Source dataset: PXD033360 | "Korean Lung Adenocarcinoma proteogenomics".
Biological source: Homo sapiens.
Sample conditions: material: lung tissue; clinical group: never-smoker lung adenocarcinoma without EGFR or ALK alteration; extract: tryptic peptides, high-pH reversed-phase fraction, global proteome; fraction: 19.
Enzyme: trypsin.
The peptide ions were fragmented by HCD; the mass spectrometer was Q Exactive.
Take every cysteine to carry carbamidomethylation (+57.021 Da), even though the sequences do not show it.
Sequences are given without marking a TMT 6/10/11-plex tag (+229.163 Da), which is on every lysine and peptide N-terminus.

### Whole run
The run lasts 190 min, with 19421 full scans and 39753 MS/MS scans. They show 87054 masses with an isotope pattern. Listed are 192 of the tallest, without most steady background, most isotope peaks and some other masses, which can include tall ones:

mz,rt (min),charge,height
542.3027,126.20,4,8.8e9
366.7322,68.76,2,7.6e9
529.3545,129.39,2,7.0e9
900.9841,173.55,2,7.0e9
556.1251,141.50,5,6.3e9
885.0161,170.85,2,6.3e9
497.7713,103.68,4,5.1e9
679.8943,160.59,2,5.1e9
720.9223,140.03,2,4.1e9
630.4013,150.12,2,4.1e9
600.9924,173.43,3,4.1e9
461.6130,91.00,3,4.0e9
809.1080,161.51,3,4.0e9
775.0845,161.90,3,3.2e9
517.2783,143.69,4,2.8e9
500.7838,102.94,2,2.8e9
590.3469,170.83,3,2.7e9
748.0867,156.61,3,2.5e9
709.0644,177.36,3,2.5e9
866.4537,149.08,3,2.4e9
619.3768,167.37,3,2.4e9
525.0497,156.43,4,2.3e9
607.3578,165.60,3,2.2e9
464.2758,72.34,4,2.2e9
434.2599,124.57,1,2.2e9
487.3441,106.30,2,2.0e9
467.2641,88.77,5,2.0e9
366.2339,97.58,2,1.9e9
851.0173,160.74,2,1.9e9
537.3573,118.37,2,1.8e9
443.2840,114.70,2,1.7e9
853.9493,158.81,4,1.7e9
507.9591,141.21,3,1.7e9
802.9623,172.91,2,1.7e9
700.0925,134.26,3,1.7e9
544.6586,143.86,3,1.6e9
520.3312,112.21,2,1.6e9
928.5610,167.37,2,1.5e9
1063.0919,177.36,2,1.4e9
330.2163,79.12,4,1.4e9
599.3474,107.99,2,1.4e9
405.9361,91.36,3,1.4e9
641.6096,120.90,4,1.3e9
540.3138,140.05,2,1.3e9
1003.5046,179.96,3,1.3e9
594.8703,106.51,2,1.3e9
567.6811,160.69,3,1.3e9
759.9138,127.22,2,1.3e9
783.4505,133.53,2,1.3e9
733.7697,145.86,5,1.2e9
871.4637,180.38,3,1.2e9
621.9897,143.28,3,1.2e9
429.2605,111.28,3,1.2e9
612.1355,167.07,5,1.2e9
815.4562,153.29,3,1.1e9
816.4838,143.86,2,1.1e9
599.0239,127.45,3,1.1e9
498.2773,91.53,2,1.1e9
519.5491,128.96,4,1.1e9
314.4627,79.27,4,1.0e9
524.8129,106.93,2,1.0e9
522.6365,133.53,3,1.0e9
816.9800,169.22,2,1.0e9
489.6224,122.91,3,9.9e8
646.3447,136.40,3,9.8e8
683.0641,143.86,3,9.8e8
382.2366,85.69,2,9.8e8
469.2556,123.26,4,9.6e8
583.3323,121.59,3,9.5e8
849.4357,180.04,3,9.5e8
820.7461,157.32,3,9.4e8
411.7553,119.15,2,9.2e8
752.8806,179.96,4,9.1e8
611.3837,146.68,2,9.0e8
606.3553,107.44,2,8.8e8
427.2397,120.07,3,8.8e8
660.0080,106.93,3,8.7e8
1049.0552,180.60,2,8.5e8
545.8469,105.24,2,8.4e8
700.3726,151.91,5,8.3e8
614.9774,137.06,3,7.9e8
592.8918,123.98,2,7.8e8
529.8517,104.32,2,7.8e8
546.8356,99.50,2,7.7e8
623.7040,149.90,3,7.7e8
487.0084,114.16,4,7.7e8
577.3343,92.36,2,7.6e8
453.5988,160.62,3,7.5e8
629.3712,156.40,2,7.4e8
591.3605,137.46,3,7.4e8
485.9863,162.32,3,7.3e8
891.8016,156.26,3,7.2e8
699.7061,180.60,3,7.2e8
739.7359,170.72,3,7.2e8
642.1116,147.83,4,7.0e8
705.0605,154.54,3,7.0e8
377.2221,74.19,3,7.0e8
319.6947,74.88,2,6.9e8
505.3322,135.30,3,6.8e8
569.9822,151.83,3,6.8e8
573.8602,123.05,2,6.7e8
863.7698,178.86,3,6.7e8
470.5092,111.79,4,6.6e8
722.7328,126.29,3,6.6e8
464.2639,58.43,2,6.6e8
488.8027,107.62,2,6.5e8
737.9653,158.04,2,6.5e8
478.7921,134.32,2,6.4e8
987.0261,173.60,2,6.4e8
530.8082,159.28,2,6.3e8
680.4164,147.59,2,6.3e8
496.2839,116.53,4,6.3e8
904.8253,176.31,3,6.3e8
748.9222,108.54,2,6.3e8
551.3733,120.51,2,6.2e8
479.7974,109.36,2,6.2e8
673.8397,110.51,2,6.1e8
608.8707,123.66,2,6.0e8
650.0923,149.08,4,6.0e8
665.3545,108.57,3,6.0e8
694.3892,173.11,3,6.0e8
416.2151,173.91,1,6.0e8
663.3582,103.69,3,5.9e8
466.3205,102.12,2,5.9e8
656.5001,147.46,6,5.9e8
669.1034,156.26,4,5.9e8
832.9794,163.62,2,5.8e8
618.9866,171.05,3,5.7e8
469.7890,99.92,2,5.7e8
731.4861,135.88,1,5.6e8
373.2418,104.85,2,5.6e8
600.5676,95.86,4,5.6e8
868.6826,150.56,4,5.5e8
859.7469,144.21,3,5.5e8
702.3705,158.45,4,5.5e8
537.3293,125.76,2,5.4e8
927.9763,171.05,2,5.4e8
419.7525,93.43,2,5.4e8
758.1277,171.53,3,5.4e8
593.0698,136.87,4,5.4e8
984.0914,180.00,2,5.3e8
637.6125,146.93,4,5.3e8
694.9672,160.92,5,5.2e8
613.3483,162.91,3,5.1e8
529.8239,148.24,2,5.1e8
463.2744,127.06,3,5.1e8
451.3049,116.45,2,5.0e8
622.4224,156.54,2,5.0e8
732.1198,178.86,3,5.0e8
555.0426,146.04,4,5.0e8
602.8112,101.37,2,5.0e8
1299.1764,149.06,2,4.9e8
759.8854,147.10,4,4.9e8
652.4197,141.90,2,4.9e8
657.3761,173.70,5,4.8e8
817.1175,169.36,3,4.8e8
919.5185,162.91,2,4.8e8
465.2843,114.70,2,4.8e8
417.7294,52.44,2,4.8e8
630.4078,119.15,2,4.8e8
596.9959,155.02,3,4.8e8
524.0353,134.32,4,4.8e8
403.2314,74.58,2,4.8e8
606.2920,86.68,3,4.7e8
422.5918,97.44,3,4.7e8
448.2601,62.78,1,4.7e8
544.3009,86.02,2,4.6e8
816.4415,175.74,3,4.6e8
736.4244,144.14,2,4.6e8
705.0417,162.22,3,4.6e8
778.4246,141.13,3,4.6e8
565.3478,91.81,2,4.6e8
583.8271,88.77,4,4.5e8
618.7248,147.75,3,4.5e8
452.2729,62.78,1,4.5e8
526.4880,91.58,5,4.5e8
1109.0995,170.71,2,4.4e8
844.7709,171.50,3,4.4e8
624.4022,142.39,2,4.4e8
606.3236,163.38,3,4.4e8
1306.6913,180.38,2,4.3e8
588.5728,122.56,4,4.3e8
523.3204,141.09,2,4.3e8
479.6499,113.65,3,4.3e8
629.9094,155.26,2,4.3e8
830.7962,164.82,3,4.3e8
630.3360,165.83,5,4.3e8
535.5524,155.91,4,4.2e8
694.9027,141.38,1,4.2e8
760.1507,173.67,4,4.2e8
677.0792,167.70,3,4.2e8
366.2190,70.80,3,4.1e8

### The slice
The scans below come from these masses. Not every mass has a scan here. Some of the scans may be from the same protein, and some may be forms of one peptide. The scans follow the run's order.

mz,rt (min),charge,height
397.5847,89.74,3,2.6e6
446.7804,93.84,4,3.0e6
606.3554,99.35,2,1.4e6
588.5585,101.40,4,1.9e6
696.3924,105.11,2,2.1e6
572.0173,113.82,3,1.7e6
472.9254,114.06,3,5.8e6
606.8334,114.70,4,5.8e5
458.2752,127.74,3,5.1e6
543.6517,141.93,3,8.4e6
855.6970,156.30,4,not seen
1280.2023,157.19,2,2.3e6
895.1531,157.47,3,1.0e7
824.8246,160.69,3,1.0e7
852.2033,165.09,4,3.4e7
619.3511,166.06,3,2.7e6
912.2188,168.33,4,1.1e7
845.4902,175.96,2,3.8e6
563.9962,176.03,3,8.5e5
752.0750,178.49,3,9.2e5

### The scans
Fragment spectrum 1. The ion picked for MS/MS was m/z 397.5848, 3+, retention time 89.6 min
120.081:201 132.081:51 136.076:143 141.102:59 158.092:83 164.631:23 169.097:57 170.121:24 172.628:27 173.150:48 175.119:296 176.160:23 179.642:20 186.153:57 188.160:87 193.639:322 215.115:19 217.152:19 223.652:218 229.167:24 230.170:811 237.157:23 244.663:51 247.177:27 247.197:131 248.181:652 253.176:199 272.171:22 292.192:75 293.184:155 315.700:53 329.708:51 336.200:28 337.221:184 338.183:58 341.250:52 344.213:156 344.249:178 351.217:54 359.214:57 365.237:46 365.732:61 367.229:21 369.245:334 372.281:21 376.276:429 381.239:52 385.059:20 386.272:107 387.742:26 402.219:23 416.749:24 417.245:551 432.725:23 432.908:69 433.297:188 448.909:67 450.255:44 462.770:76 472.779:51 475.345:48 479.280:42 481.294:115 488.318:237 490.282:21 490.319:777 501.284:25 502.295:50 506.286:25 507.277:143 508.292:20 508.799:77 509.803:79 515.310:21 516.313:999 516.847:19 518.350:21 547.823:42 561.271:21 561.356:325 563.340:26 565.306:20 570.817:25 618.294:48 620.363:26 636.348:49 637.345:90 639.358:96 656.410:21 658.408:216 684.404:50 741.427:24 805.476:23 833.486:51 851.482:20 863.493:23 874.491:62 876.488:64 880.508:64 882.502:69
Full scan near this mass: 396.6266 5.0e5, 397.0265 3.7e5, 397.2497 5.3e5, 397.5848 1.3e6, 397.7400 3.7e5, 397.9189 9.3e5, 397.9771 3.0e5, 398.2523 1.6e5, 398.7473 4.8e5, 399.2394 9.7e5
Suggested sequence: RFPAGGK
Certainty: very high
From: Nucleolar protein 9 (NOP9, Q86U38)
Peak annotations: imm. F = 120.081, b1 2+ = 193.639, y2 2+ = 217.152, tag ion = 230.170, b3 2+ = 315.700, y5 2+ = 329.708, b4 2+ = 351.217, y1 = 376.276, b1 = 386.272, y2 = 433.297, y3 = 490.319, b2-NH3 = 516.313, y4 = 561.356, y5 = 658.408, b4-NH3 = 684.404, b5-NH3 = 741.427, y6 = 805.476

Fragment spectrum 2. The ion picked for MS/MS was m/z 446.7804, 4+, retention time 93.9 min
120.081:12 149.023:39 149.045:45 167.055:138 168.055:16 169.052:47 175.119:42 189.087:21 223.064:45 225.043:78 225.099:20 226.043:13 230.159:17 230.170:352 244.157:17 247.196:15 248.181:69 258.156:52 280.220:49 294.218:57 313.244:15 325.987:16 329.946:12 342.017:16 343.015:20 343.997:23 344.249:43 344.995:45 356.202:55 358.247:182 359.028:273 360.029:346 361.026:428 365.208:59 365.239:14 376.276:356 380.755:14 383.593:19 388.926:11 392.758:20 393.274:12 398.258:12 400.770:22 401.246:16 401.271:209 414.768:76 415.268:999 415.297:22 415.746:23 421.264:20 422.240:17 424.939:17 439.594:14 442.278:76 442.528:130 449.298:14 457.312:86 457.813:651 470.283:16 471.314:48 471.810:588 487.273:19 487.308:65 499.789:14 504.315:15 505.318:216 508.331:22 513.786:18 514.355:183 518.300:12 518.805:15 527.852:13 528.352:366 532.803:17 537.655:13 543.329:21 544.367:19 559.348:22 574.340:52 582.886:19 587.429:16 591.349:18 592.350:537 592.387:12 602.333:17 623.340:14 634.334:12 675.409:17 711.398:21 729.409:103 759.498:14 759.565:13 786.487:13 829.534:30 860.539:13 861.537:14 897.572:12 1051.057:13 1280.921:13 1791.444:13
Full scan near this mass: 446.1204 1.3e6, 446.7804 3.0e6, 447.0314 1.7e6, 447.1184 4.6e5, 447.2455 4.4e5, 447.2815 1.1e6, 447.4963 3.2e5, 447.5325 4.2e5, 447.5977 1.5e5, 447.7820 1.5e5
Suggested sequence: KQNLLHSEK
Certainty: very high
From: Protein phosphatase 1 regulatory subunit 12A (PPP1R12A, O14974)
Peak annotations: int. HS = 225.099, tag ion = 230.170, y2-H2O 2+ = 244.157, b1 2+ = 294.218, y4-H2O 2+ = 356.202, b2 2+ = 358.247, y4 2+ = 365.208, y1 = 376.276, b6 3+ = 398.258, b3 2+ = 415.268, prec-H2O 4+ = 442.278, prec-NH3 4+ = 442.528, b8 3+ = 470.283, b4 2+ = 471.810, y2-H2O = 487.308, y2 = 505.318, b5 2+ = 528.352, y3-H2O = 574.340, b1 = 587.429, y3 = 592.350, y4-H2O = 711.398, y4 = 729.409, b3 = 829.534

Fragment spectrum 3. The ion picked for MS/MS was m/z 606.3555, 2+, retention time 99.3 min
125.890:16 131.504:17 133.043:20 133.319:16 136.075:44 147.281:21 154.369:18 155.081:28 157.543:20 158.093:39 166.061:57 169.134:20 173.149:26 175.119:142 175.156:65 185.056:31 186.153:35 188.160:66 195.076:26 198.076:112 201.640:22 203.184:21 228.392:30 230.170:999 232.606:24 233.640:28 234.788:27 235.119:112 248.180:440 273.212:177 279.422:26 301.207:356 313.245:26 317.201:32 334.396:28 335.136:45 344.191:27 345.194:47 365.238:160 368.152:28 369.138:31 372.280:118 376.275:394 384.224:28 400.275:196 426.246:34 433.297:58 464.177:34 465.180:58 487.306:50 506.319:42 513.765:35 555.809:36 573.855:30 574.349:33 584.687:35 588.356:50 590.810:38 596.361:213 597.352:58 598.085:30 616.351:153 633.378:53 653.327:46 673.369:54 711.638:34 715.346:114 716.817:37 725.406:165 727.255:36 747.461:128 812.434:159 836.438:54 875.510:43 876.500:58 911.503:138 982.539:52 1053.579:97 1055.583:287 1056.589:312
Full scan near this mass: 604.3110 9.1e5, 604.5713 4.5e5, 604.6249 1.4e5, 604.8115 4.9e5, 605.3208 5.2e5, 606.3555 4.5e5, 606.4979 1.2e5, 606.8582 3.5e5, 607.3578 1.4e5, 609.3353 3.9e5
Suggested sequence: AVSEGYK
Certainty: very high
From: Cytidine deaminase (CDA, P32320)
Peak annotations: imm. Y = 136.075, tag ion = 230.170, a1 = 273.212, b1 = 301.207, a2 = 372.280, y1 = 376.275, b2 = 400.275, b3 = 487.306, a4 = 588.356, y3 = 596.361, prec-H2O 2+ = 597.352, b4 = 616.351, b5 = 673.369, y4 = 725.406, y5 = 812.434, b6 = 836.438, y6 = 911.503

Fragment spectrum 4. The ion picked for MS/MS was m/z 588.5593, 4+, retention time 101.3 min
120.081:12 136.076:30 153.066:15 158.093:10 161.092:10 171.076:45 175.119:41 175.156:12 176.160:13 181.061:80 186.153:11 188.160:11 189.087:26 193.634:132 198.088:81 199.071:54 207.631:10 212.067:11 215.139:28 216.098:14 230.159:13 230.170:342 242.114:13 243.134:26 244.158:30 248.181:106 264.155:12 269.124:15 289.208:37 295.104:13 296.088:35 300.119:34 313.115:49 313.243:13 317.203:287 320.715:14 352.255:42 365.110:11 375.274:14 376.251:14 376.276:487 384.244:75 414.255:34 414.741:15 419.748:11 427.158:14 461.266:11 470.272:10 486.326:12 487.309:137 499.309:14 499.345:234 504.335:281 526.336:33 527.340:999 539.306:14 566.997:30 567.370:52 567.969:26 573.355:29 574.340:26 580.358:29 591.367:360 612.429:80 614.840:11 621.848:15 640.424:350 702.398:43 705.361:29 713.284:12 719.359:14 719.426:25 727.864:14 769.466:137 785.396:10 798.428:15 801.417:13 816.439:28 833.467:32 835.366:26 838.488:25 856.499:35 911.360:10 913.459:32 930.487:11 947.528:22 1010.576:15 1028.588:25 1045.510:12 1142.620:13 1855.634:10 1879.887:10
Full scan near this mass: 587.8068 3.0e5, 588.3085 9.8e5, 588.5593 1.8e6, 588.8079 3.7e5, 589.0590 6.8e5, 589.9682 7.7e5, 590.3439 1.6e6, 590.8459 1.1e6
Suggested sequence: SPLIESTANM(ox)DNNQSQK
Certainty: high
From: Protein phosphatase 1 regulatory subunit 12A (PPP1R12A, O14974)
Peak annotations: int. ST-CO = 161.092, int. ST-H2O = 171.076, int. ST = 189.087, int. QS-H2O = 198.088, int. IE-CO = 215.139, int. QS = 216.098, tag ion = 230.170, int. IE = 243.134, y2-NH3 2+ = 244.158, a1 = 289.208, b1 = 317.203, y1 = 376.276, b2 = 414.255, y2-H2O = 486.326, y2-NH3 = 487.309, a3 = 499.345, y2 = 504.335, b3 = 527.340, y3-H2O = 573.355, y3-NH3 = 574.340, y3 = 591.367, a4 = 612.429, b4 = 640.424, y4-NH3 = 702.398, y4 = 719.426, b5 = 769.466, y5-NH3 = 816.439, y5 = 833.467, b6-H2O = 838.488, b6 = 856.499, y6-NH3 = 930.487, b8-H2O = 1010.576, b8 = 1028.588, y7-NH3 = 1045.510, b9 = 1142.620

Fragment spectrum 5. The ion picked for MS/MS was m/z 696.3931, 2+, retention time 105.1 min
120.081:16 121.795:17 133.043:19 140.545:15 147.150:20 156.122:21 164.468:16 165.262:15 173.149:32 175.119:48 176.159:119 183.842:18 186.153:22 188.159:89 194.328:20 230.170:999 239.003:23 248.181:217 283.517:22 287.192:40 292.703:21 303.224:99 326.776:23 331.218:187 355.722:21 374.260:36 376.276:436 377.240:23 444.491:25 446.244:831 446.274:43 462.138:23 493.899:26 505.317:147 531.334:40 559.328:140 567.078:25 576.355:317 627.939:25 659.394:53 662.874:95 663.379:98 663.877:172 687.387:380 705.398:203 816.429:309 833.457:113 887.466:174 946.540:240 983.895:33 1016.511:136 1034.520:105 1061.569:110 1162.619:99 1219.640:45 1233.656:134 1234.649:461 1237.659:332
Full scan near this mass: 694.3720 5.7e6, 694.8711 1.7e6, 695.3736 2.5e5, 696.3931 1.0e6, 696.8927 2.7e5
Suggested sequence: TDLQEAEK
Certainty: very high
From: Protein phosphatase 1 regulatory subunit 12A (PPP1R12A, O14974)
Peak annotations: tag ion = 230.170, a1 = 303.224, b1 = 331.218, y1 = 376.276, b2 = 446.244, y2 = 505.317, a3 = 531.334, b3 = 559.328, y3 = 576.355, a4 = 659.394, b4 = 687.387, y4 = 705.398, b5 = 816.429, y5 = 833.457, b6 = 887.466, y6 = 946.540, b7 = 1016.511, y7 = 1061.569

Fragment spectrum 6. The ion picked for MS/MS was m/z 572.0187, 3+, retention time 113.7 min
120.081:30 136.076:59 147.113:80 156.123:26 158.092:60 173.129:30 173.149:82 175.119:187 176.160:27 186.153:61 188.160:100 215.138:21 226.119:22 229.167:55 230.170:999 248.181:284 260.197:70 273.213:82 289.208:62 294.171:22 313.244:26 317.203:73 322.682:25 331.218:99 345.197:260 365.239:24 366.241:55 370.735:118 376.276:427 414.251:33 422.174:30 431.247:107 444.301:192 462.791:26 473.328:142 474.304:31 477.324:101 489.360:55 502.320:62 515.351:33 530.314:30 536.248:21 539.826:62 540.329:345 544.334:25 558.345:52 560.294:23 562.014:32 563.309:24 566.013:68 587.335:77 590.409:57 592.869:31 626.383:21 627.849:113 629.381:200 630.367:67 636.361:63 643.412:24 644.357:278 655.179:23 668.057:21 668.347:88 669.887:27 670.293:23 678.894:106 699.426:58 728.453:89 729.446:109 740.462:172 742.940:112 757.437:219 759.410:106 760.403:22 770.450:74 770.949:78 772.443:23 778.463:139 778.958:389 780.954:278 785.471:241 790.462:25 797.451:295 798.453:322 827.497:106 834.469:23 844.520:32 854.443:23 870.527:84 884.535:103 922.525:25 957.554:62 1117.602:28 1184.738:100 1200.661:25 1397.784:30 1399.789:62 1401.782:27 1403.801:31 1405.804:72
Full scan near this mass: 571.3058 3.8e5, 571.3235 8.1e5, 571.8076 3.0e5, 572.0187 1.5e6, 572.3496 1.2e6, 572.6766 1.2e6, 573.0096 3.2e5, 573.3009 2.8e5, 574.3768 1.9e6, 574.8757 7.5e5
Suggested sequence: SNVGGLLSPQRK
Certainty: very high
From: Protein phosphatase EYA3 (EYA3, Q99504)
Peak annotations: tag ion = 230.170, a1 = 289.208, b1 = 317.203, y4-NH3 2+ = 370.735, y1 = 376.276, y5-NH3 2+ = 414.251, b2 = 431.247, a3 = 502.320, y2-NH3 = 515.351, b3 = 530.314, prec-H2O 3+ = 566.013, b4 = 587.335, y9 2+ = 592.869, y3-NH3 = 643.412, b5 = 644.357, b11 2+ = 669.887, y11 2+ = 699.426, a6 = 729.446, y4-NH3 = 740.462, b6 = 757.437, y5-NH3 = 827.497, y5 = 844.520, b7 = 870.527, b8 = 957.554, y9 = 1184.738

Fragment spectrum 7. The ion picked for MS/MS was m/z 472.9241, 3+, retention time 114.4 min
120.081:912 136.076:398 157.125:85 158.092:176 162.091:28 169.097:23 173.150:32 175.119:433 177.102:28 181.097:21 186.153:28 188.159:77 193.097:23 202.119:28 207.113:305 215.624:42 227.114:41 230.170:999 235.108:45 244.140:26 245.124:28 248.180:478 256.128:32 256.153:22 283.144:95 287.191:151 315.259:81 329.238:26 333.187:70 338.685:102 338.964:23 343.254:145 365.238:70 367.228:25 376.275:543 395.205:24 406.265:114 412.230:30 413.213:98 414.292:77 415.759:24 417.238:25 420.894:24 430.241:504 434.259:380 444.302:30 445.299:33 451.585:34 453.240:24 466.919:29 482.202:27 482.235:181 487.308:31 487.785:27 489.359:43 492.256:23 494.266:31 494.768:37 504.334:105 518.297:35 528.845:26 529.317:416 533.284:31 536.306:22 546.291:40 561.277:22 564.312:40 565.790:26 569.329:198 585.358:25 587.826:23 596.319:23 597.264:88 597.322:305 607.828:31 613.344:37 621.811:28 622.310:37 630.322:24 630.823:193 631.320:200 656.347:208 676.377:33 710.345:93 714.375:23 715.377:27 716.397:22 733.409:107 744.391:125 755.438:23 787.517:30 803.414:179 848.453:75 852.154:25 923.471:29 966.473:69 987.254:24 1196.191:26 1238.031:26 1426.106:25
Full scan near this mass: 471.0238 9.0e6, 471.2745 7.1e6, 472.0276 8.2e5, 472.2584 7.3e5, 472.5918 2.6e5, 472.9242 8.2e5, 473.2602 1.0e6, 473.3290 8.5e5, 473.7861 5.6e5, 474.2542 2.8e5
Suggested sequence: GFYFSRPASR
Certainty: very high
From: Insulin-like growth factor 2 (IGF2, P01344)
Peak annotations: imm. F = 120.081, imm. Y = 136.076, y1-NH3 = 158.092, int. PA = 169.097, y1 = 175.119, y4-NH3 2+ = 207.113, y4 2+ = 215.624, tag ion = 230.170, int. FS = 235.108, y2-H2O = 244.140, y2-NH3 = 245.124, int. PAS = 256.128, b1 = 287.191, y3 = 333.187, a2 = 406.265, y4-H2O = 412.230, y4-NH3 = 413.213, y4 = 430.241, b2 = 434.259, prec-H2O 3+ = 466.919, y8 2+ = 492.256, b6 2+ = 494.266, b6 2+ isotope = 494.768, y9 2+ = 565.790, a3 = 569.329, b3 = 597.322, y6-NH3 = 656.347, a4 = 716.397, b4 = 744.391, y7-NH3 = 803.414, y8-NH3 = 966.473

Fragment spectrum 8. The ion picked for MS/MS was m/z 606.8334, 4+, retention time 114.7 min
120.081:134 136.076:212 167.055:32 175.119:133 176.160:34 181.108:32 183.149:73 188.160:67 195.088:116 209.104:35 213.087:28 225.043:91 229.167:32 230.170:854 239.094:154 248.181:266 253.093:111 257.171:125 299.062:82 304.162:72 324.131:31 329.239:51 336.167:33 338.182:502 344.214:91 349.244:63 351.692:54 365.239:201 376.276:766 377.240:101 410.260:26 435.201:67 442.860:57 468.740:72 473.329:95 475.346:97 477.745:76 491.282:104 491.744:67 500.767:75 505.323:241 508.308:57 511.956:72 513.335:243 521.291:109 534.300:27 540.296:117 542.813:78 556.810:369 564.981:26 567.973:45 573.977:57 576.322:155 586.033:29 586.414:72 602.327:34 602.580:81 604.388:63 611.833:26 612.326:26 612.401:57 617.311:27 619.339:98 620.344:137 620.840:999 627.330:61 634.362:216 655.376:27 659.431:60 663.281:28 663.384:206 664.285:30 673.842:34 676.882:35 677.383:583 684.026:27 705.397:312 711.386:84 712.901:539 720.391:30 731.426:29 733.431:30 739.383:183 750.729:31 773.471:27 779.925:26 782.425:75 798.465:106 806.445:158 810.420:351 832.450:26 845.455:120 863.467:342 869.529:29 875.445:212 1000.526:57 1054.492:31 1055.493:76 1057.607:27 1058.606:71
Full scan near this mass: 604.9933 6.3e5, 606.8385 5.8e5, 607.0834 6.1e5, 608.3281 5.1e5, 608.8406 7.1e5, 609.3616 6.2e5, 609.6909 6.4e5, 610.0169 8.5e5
Suggested sequence: no confident match

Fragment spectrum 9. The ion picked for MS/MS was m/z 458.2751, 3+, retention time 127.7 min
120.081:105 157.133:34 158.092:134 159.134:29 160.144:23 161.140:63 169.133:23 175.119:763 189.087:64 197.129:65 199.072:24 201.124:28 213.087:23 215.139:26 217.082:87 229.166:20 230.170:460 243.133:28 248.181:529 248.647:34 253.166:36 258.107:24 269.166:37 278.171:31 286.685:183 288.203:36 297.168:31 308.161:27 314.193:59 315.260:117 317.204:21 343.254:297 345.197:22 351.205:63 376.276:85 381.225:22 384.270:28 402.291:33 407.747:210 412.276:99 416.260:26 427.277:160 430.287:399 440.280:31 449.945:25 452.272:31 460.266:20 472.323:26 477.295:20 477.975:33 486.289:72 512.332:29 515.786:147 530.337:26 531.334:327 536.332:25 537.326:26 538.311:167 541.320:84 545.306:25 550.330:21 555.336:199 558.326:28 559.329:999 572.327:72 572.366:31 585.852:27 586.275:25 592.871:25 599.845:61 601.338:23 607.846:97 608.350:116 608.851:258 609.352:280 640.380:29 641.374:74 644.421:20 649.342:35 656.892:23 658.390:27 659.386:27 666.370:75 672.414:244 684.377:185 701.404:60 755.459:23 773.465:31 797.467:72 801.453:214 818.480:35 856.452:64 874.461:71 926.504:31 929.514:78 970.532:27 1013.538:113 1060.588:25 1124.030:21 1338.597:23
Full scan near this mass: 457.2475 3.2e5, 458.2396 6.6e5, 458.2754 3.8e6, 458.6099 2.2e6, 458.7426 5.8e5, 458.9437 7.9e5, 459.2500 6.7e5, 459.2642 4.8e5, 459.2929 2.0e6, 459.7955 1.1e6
Suggested sequence: LSELEQLRR
Certainty: very high
From: Runt-related transcription factor 1 (RUNX1, Q01196)
Peak annotations: y1-NH3 = 158.092, y1 = 175.119, int. SE-CO = 189.087, int. SE-H2O = 199.072, int. EL-CO = 215.139, int. SE = 217.082, tag ion = 230.170, int. EL = 243.133, int. EQ = 258.107, y4-NH3 2+ = 278.171, y4 2+ = 286.685, y2-NH3 = 314.193, a1 = 315.260, b1 = 343.254, y5 2+ = 351.205, a2 = 402.291, y6 2+ = 407.747, b2-H2O = 412.276, y3-NH3 = 427.277, b2 = 430.287, prec-H2O 3+ = 452.272, y8 2+ = 515.786, a3 = 531.334, b3-H2O = 541.320, y4-NH3 = 555.336, b3 = 559.329, y4 = 572.366, a4 = 644.421, b4 = 672.414, y5-NH3 = 684.377, y5 = 701.404, a5 = 773.465, y6-NH3 = 797.467, b5 = 801.453, y7-NH3 = 926.504, b6 = 929.514, y8-NH3 = 1013.538

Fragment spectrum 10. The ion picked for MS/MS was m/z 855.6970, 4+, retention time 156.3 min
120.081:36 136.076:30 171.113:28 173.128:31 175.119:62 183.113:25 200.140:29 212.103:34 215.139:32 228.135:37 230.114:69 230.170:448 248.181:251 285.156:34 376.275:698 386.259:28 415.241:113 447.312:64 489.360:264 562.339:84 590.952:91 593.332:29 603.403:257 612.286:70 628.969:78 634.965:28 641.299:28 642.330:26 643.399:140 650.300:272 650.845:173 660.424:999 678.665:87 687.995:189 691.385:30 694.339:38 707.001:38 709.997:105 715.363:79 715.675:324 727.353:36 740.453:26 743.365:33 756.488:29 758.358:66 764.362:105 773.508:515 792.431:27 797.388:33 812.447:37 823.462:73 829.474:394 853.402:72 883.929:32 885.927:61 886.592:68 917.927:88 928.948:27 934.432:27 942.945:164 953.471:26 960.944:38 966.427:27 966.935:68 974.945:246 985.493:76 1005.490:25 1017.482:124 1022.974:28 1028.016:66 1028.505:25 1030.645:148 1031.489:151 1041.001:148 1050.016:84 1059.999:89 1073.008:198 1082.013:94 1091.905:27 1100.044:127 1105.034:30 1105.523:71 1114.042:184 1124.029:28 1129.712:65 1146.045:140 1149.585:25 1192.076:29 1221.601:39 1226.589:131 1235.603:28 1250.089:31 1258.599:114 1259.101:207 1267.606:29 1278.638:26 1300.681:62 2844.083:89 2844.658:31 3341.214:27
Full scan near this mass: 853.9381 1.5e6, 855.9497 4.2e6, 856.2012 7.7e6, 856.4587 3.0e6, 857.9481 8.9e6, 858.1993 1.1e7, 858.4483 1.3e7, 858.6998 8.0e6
Suggested sequence: RITNDAREDEM(ox)EENLTQVGSILGNLK
Certainty: high
From: Synaptosomal-associated protein 23 (SNAP23, O00161)
Peak annotations: int. LG = 171.113, int. NL-CO = 200.140, int. TQ-H2O = 212.103, int. IT = 215.139, int. NL = 228.135, int. TQ = 230.114, tag ion = 230.170, int. QVG = 285.156, y1 = 376.275, b5 2+ = 415.241, y2 = 489.360, b8 2+ = 593.332, y3 = 603.403, b13 3+ = 612.286, b9-NH3 2+ = 642.330, y4-NH3 = 643.399, b14 3+ = 650.300, b9 2+ = 650.845, y4 = 660.424, b15 3+ = 687.995, b10 2+ = 715.363, y5-NH3 = 756.488, b17 3+ = 764.362, y5 = 773.508, b18 3+ = 797.388, b5-NH3 = 812.447, b5 = 829.474, b12 2+ = 853.402, y6 = 886.592, b13 2+ = 917.927, b14-NH3 2+ = 966.427, b14 2+ = 974.945, b15-NH3 2+ = 1022.974, y8 = 1030.645, b15 2+ = 1031.489, b16-H2O 2+ = 1073.008, b16 2+ = 1082.013, y9 = 1129.712, b17 2+ = 1146.045, b20-H2O 2+ = 1258.599, b20-NH3 2+ = 1259.101, b20 2+ = 1267.606, b9 = 1300.681

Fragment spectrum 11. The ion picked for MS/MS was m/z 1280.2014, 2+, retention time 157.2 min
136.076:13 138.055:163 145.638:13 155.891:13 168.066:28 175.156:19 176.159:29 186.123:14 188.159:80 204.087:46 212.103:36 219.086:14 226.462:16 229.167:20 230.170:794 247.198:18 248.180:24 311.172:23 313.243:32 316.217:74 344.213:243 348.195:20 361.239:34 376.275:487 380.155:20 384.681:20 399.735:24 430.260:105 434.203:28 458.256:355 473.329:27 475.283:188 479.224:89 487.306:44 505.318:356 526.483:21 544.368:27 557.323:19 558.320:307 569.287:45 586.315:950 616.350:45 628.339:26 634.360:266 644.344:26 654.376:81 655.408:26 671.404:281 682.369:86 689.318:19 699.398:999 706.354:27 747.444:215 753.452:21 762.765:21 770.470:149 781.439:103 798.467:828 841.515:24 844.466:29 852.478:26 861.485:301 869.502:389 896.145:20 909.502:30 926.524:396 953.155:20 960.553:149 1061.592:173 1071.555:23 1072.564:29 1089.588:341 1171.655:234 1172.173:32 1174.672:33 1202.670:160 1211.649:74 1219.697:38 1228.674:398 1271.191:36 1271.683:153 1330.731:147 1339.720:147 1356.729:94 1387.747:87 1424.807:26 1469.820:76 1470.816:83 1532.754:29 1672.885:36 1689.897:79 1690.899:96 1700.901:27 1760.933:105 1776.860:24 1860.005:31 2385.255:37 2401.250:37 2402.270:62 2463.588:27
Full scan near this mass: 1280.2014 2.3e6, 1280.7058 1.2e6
Suggested sequence: NNQLVAGYLQGPNVNLEEK picked at isotope +1
Certainty: very high
From: Interleukin-1 receptor antagonist protein (IL1RN, P18510)
Peak annotations: imm. Y = 136.076, int. PN = 212.103, tag ion = 230.170, int. PNV = 311.172, a1 = 316.217, b1 = 344.213, y1 = 376.275, a2 = 430.260, b2 = 458.256, y2-H2O = 487.306, y2 = 505.318, a3 = 558.320, b3-NH3 = 569.287, b3 = 586.315, y3-H2O = 616.350, y3 = 634.360, a4 = 671.404, b4-NH3 = 682.369, b4 = 699.398, y4 = 747.444, a5 = 770.470, b5-NH3 = 781.439, b5 = 798.467, y5-NH3 = 844.466, b6-NH3 = 852.478, y5 = 861.485, b6 = 869.502, b7-NH3 = 909.502, b7 = 926.524, y6 = 960.553, a8 = 1061.592, b8-NH3 = 1072.564, b8 = 1089.588, y8 = 1171.655, a9 = 1174.672, b9 = 1202.670, y9-NH3 = 1211.649, y9 = 1228.674, prec-NH3 2+ = 1271.191, prec-NH3 2+ isotope = 1271.683, b10 = 1330.731, y10 = 1356.729, b11 = 1387.747, y11 = 1469.820, y11 isotope = 1470.816, y13-NH3 = 1672.885, y13 = 1689.897, y13 isotope = 1690.899, y14 = 1760.933, y15 = 1860.005

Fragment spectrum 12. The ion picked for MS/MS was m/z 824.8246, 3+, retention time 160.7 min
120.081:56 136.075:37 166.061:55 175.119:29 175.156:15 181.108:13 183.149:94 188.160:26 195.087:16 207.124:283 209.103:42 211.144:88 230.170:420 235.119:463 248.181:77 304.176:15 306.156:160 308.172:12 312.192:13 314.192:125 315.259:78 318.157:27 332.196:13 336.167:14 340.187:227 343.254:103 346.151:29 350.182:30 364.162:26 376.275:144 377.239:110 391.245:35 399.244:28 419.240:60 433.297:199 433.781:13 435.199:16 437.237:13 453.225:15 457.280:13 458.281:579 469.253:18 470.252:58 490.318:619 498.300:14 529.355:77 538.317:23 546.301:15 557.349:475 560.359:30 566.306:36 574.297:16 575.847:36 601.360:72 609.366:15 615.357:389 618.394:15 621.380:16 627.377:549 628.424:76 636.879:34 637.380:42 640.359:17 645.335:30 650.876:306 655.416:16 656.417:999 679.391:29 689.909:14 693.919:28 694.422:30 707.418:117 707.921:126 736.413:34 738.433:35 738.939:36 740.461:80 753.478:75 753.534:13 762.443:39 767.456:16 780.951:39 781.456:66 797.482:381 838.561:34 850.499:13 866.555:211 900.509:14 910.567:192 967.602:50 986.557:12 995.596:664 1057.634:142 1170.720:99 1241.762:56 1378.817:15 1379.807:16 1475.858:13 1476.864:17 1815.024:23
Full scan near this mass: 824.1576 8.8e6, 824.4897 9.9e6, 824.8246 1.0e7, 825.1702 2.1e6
Suggested sequence: IDVVPIEPHALFLGIHGGK picked at isotope +2
Certainty: very high
From: Interleukin-1 receptor antagonist protein (IL1RN, P18510)
Peak annotations: imm. F = 120.081, int. HA-CO = 181.108, int. PI-CO = 183.149, int. HG = 195.087, int. PH-CO = 207.124, int. HA = 209.103, int. PI = 211.144, tag ion = 230.170, int. PH = 235.119, int. PHA = 306.156, int. GIH = 308.172, y4 2+ = 314.192, a1 = 315.259, int. ALF = 332.196, int. PIE = 340.187, b1 = 343.254, int. EPH-H2O = 346.151, int. EPH = 364.162, y1 = 376.275, y6 2+ = 399.244, int. PHAL = 419.240, y2 = 433.297, int. EPHA = 435.199, int. PIEP = 437.237, b2 = 458.281, int. HALF = 469.253, y3 = 490.318, a3 = 529.355, b3 = 557.349, int. PHALF = 566.306, int. PIEPH = 574.297, y4-H2O = 609.366, b9 2+ = 615.357, y10 2+ = 621.380, y4 = 627.377, a4 = 628.424, int. PIEPHA = 645.335, b10 2+ = 650.876, b4 = 656.417, int. PHALFL = 679.391, y11 2+ = 689.909, b11 2+ = 707.418, b11 2+ isotope = 707.921, y12 2+ = 738.433, y12 2+ isotope = 738.939, y5 = 740.461, b12 2+ = 780.951, b12 2+ isotope = 781.456, y6 = 797.482, a6 = 838.561, y14-H2O 2+ = 850.499, b6 = 866.555, y7 = 910.567, a7 = 967.602, b7 = 995.596, y8 = 1057.634, y9 = 1170.720, y10 = 1241.762, y11 = 1378.817, y12 = 1475.858, y12 isotope = 1476.864

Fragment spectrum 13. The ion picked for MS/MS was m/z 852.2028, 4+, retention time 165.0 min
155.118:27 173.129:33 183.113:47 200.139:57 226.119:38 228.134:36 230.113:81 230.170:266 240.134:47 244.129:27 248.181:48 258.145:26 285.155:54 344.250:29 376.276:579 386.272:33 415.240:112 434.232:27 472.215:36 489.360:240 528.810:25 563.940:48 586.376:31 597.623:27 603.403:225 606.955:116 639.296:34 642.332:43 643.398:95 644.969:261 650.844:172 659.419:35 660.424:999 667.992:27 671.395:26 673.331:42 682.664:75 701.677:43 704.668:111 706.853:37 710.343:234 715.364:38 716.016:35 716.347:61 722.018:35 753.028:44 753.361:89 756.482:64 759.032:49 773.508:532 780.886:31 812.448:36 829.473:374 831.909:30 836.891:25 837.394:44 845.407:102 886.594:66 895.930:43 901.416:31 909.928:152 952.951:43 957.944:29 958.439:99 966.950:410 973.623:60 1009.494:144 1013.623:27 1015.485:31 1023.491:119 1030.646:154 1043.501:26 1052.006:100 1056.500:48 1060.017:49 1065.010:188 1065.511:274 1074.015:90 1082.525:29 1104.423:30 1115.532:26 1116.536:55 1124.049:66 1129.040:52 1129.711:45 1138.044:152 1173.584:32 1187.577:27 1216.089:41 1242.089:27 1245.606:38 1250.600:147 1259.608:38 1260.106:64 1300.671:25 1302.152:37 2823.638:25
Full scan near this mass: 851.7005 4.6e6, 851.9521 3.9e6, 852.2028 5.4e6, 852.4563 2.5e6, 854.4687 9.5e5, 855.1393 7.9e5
Suggested sequence: RITNDAREDEMEENLTQVGSILGNLK picked at isotope +2
Certainty: very high
From: Synaptosomal-associated protein 23 (SNAP23, O00161)
Peak annotations: int. NL-CO = 200.139, int. VGS-H2O = 226.119, int. NL = 228.134, int. TQ = 230.113, tag ion = 230.170, int. GSI-H2O = 240.134, int. VGS = 244.129, int. GSI = 258.145, int. QVG = 285.155, y1 = 376.276, b1 = 386.272, b5 2+ = 415.240, b9 3+ = 434.232, int. DARE = 472.215, y2 = 489.360, b7 2+ = 528.810, b12 3+ = 563.940, y3-NH3 = 586.376, y3 = 603.403, b13 3+ = 606.955, b9-NH3 2+ = 642.332, y4-NH3 = 643.398, b14 3+ = 644.969, b9 2+ = 650.844, y4 = 660.424, y11-NH3 2+ = 671.395, b15 3+ = 682.664, b10-NH3 2+ = 706.853, b10 2+ = 715.364, b16 3+ = 716.347, y5-NH3 = 756.482, b17 3+ = 759.032, y5 = 773.508, b11 2+ = 780.886, b5-NH3 = 812.448, b5 = 829.473, b12-NH3 2+ = 836.891, b12-NH3 2+ isotope = 837.394, b12 2+ = 845.407, y6 = 886.594, b13-NH3 2+ = 901.416, b13 2+ = 909.928, b14-H2O 2+ = 957.944, b14-NH3 2+ = 958.439, b14 2+ = 966.950, y7 = 973.623, y8-NH3 = 1013.623, b15 2+ = 1023.491, y8 = 1030.646, b16-H2O 2+ = 1065.010, b16-NH3 2+ = 1065.511, b16 2+ = 1074.015, b17-H2O 2+ = 1129.040, y9 = 1129.711, b17 2+ = 1138.044, b18 2+ = 1187.577, b19 2+ = 1216.089, b20-H2O 2+ = 1250.600, b20 2+ = 1259.608, b20 2+ isotope = 1260.106, b9 = 1300.671

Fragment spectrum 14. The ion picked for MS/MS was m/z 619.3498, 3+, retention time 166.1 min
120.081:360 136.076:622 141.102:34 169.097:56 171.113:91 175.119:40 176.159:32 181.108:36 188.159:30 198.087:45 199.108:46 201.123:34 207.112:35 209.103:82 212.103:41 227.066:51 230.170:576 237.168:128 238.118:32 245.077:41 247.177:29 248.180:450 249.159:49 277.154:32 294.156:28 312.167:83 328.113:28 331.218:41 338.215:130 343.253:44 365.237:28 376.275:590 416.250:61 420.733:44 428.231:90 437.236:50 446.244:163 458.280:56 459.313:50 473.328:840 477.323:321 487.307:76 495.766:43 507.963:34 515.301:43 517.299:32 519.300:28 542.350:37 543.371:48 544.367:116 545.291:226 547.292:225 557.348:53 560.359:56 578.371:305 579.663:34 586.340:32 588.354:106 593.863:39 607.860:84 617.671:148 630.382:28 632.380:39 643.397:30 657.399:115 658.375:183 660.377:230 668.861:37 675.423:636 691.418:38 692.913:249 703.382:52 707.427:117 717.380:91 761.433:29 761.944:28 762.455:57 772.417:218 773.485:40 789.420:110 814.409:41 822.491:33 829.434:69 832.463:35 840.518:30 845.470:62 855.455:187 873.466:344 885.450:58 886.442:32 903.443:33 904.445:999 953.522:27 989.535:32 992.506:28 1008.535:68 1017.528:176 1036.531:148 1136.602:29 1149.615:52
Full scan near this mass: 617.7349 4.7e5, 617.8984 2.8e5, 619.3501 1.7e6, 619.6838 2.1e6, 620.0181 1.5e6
Suggested sequence: WELNTYLYAPK
Certainty: very high
From: Protein O-GlcNAcase (OGA, O60502)
Peak annotations: imm. Y = 136.076, tag ion = 230.170, y2 2+ = 237.168, y1 = 376.275, b1 = 416.250, y2 = 473.328, a2 = 517.299, y3 = 544.367, b2 = 545.291, a3 = 630.382, b3 = 658.375, y4 = 707.427, b4 = 772.417, a5 = 845.470, b5-H2O = 855.455, b5 = 873.466, a6 = 1008.535, b6 = 1036.531, b7 = 1149.615

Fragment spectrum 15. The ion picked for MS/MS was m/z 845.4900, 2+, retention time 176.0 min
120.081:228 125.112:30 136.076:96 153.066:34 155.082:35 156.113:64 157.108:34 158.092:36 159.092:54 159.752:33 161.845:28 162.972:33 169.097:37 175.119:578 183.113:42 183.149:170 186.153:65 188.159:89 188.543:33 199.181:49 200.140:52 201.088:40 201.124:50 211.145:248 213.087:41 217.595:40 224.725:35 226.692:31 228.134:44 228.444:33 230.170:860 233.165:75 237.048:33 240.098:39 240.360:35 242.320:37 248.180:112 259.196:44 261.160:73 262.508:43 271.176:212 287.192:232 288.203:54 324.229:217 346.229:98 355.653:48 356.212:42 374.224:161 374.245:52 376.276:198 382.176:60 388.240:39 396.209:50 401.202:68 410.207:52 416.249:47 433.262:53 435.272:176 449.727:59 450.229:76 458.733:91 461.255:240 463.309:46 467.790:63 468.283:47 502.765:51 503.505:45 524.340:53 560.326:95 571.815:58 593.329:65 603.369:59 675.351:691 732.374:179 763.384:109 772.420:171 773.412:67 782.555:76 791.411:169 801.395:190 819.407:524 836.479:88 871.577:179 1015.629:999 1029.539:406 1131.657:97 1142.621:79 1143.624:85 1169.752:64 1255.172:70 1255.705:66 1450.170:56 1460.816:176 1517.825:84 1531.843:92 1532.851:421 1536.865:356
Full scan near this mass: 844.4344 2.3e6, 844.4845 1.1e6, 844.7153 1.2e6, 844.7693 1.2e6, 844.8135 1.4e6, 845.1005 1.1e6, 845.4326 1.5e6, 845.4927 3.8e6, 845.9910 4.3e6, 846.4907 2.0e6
Suggested sequence: GSSVDGSPLLLFLR
Certainty: very high
From: Nucleolar protein 9 (NOP9, Q86U38)
Peak annotations: imm. F = 120.081, y1-H2O = 157.108, y1-NH3 = 158.092, y1 = 175.119, int. PL-CO = 183.149, int. PL = 211.145, tag ion = 230.170, int. LF-CO = 233.165, a1 = 259.196, int. LF = 261.160, y2-NH3 = 271.176, b1 = 287.192, y2 = 288.203, int. PLL = 324.229, a2 = 346.229, b2-H2O = 356.212, b2 = 374.224, int. LLF = 374.245, a3 = 433.262, y3 = 435.272, b3 = 461.255, b4 = 560.326, b5 = 675.351, b6 = 732.374, a7 = 791.411, b7-H2O = 801.395, b7 = 819.407, prec-H2O 2+ = 836.479, y7 = 871.577, y9 = 1015.629, b9 = 1029.539, b10 = 1142.621, b10 isotope = 1143.624, b11 = 1255.705

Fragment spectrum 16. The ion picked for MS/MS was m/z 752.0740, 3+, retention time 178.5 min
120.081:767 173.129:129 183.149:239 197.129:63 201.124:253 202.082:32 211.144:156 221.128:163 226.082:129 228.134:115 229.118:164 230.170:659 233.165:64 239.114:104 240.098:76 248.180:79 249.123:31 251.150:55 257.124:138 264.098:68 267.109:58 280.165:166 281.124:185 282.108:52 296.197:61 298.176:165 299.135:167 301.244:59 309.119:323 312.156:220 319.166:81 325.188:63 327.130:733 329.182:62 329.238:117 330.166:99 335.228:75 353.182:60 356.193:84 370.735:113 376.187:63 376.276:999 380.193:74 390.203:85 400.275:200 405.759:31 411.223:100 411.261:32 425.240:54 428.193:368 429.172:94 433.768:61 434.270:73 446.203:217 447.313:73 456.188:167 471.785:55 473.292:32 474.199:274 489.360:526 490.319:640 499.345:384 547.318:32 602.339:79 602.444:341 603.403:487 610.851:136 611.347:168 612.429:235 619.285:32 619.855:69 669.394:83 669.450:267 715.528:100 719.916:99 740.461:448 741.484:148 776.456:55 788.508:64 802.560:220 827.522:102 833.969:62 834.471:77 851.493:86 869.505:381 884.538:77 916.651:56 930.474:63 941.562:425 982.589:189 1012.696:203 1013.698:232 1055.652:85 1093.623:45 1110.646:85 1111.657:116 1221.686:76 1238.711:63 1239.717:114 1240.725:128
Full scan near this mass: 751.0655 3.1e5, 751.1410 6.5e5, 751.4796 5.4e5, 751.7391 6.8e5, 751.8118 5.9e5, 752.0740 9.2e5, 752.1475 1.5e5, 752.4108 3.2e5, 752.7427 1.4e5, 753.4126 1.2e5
Suggested sequence: no confident match
Seems to contain ions of: VAVLGASGGIGQPLSLLLK/3 at m/z 751.14, with y1 = 376.276, b2 = 400.275, y2 = 489.360, b3 = 499.345, y3 = 602.444, b4 = 612.429, b5 = 669.450, y4 = 715.528, y5 = 802.560, b7 = 827.522, b8 = 884.538, b9 = 941.562, y7 = 1012.696

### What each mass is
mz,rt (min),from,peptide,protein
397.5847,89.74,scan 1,RFPAGGK,NOP9
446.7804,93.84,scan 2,KQNLLHSEK,PPP1R12A
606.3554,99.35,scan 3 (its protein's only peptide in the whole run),AVSEGYK,CDA (rests on one peptide)
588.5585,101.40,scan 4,SPLIESTANM(ox)DNNQSQK,PPP1R12A
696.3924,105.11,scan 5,TDLQEAEK,PPP1R12A
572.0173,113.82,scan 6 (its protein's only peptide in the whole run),SNVGGLLSPQRK,EYA3 (rests on one peptide)
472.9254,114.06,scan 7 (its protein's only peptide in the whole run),GFYFSRPASR,IGF2 (rests on one peptide)
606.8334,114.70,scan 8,unknown,-
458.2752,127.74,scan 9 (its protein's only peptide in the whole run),LSELEQLRR,RUNX1 (rests on one peptide)
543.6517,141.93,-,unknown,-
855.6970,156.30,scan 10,RITNDAREDEM(ox)EENLTQVGSILGNLK,SNAP23
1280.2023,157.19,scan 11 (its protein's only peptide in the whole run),NNQLVAGYLQGPNVNLEEK picked at isotope +1,IL1RN (rests on one peptide)
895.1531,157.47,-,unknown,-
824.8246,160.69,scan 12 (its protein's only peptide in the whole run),IDVVPIEPHALFLGIHGGK picked at isotope +2,IL1RN (rests on one peptide)
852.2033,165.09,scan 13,RITNDAREDEMEENLTQVGSILGNLK picked at isotope +2,SNAP23
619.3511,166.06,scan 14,WELNTYLYAPK,OGA
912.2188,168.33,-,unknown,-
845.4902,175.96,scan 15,GSSVDGSPLLLFLR,NOP9
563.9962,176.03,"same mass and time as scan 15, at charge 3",GSSVDGSPLLLFLR,NOP9
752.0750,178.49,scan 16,unknown,-

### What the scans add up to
- Scans 1 and 15: 2 peptides of Nucleolar protein 9 (NOP9, Q86U38). These scans cover residues 14-20 and 311-324 of its 636 residues.
- Scans 2, 4 and 5: 3 peptides of Protein phosphatase 1 regulatory subunit 12A (PPP1R12A, O14974). These scans cover residues 286-294, 299-315 and 702-709 of its 1030 residues.
- Scans 11 and 12: 2 peptides of Interleukin-1 receptor antagonist protein (IL1RN, P18510). These scans cover residues 52-89 of its 177 residues.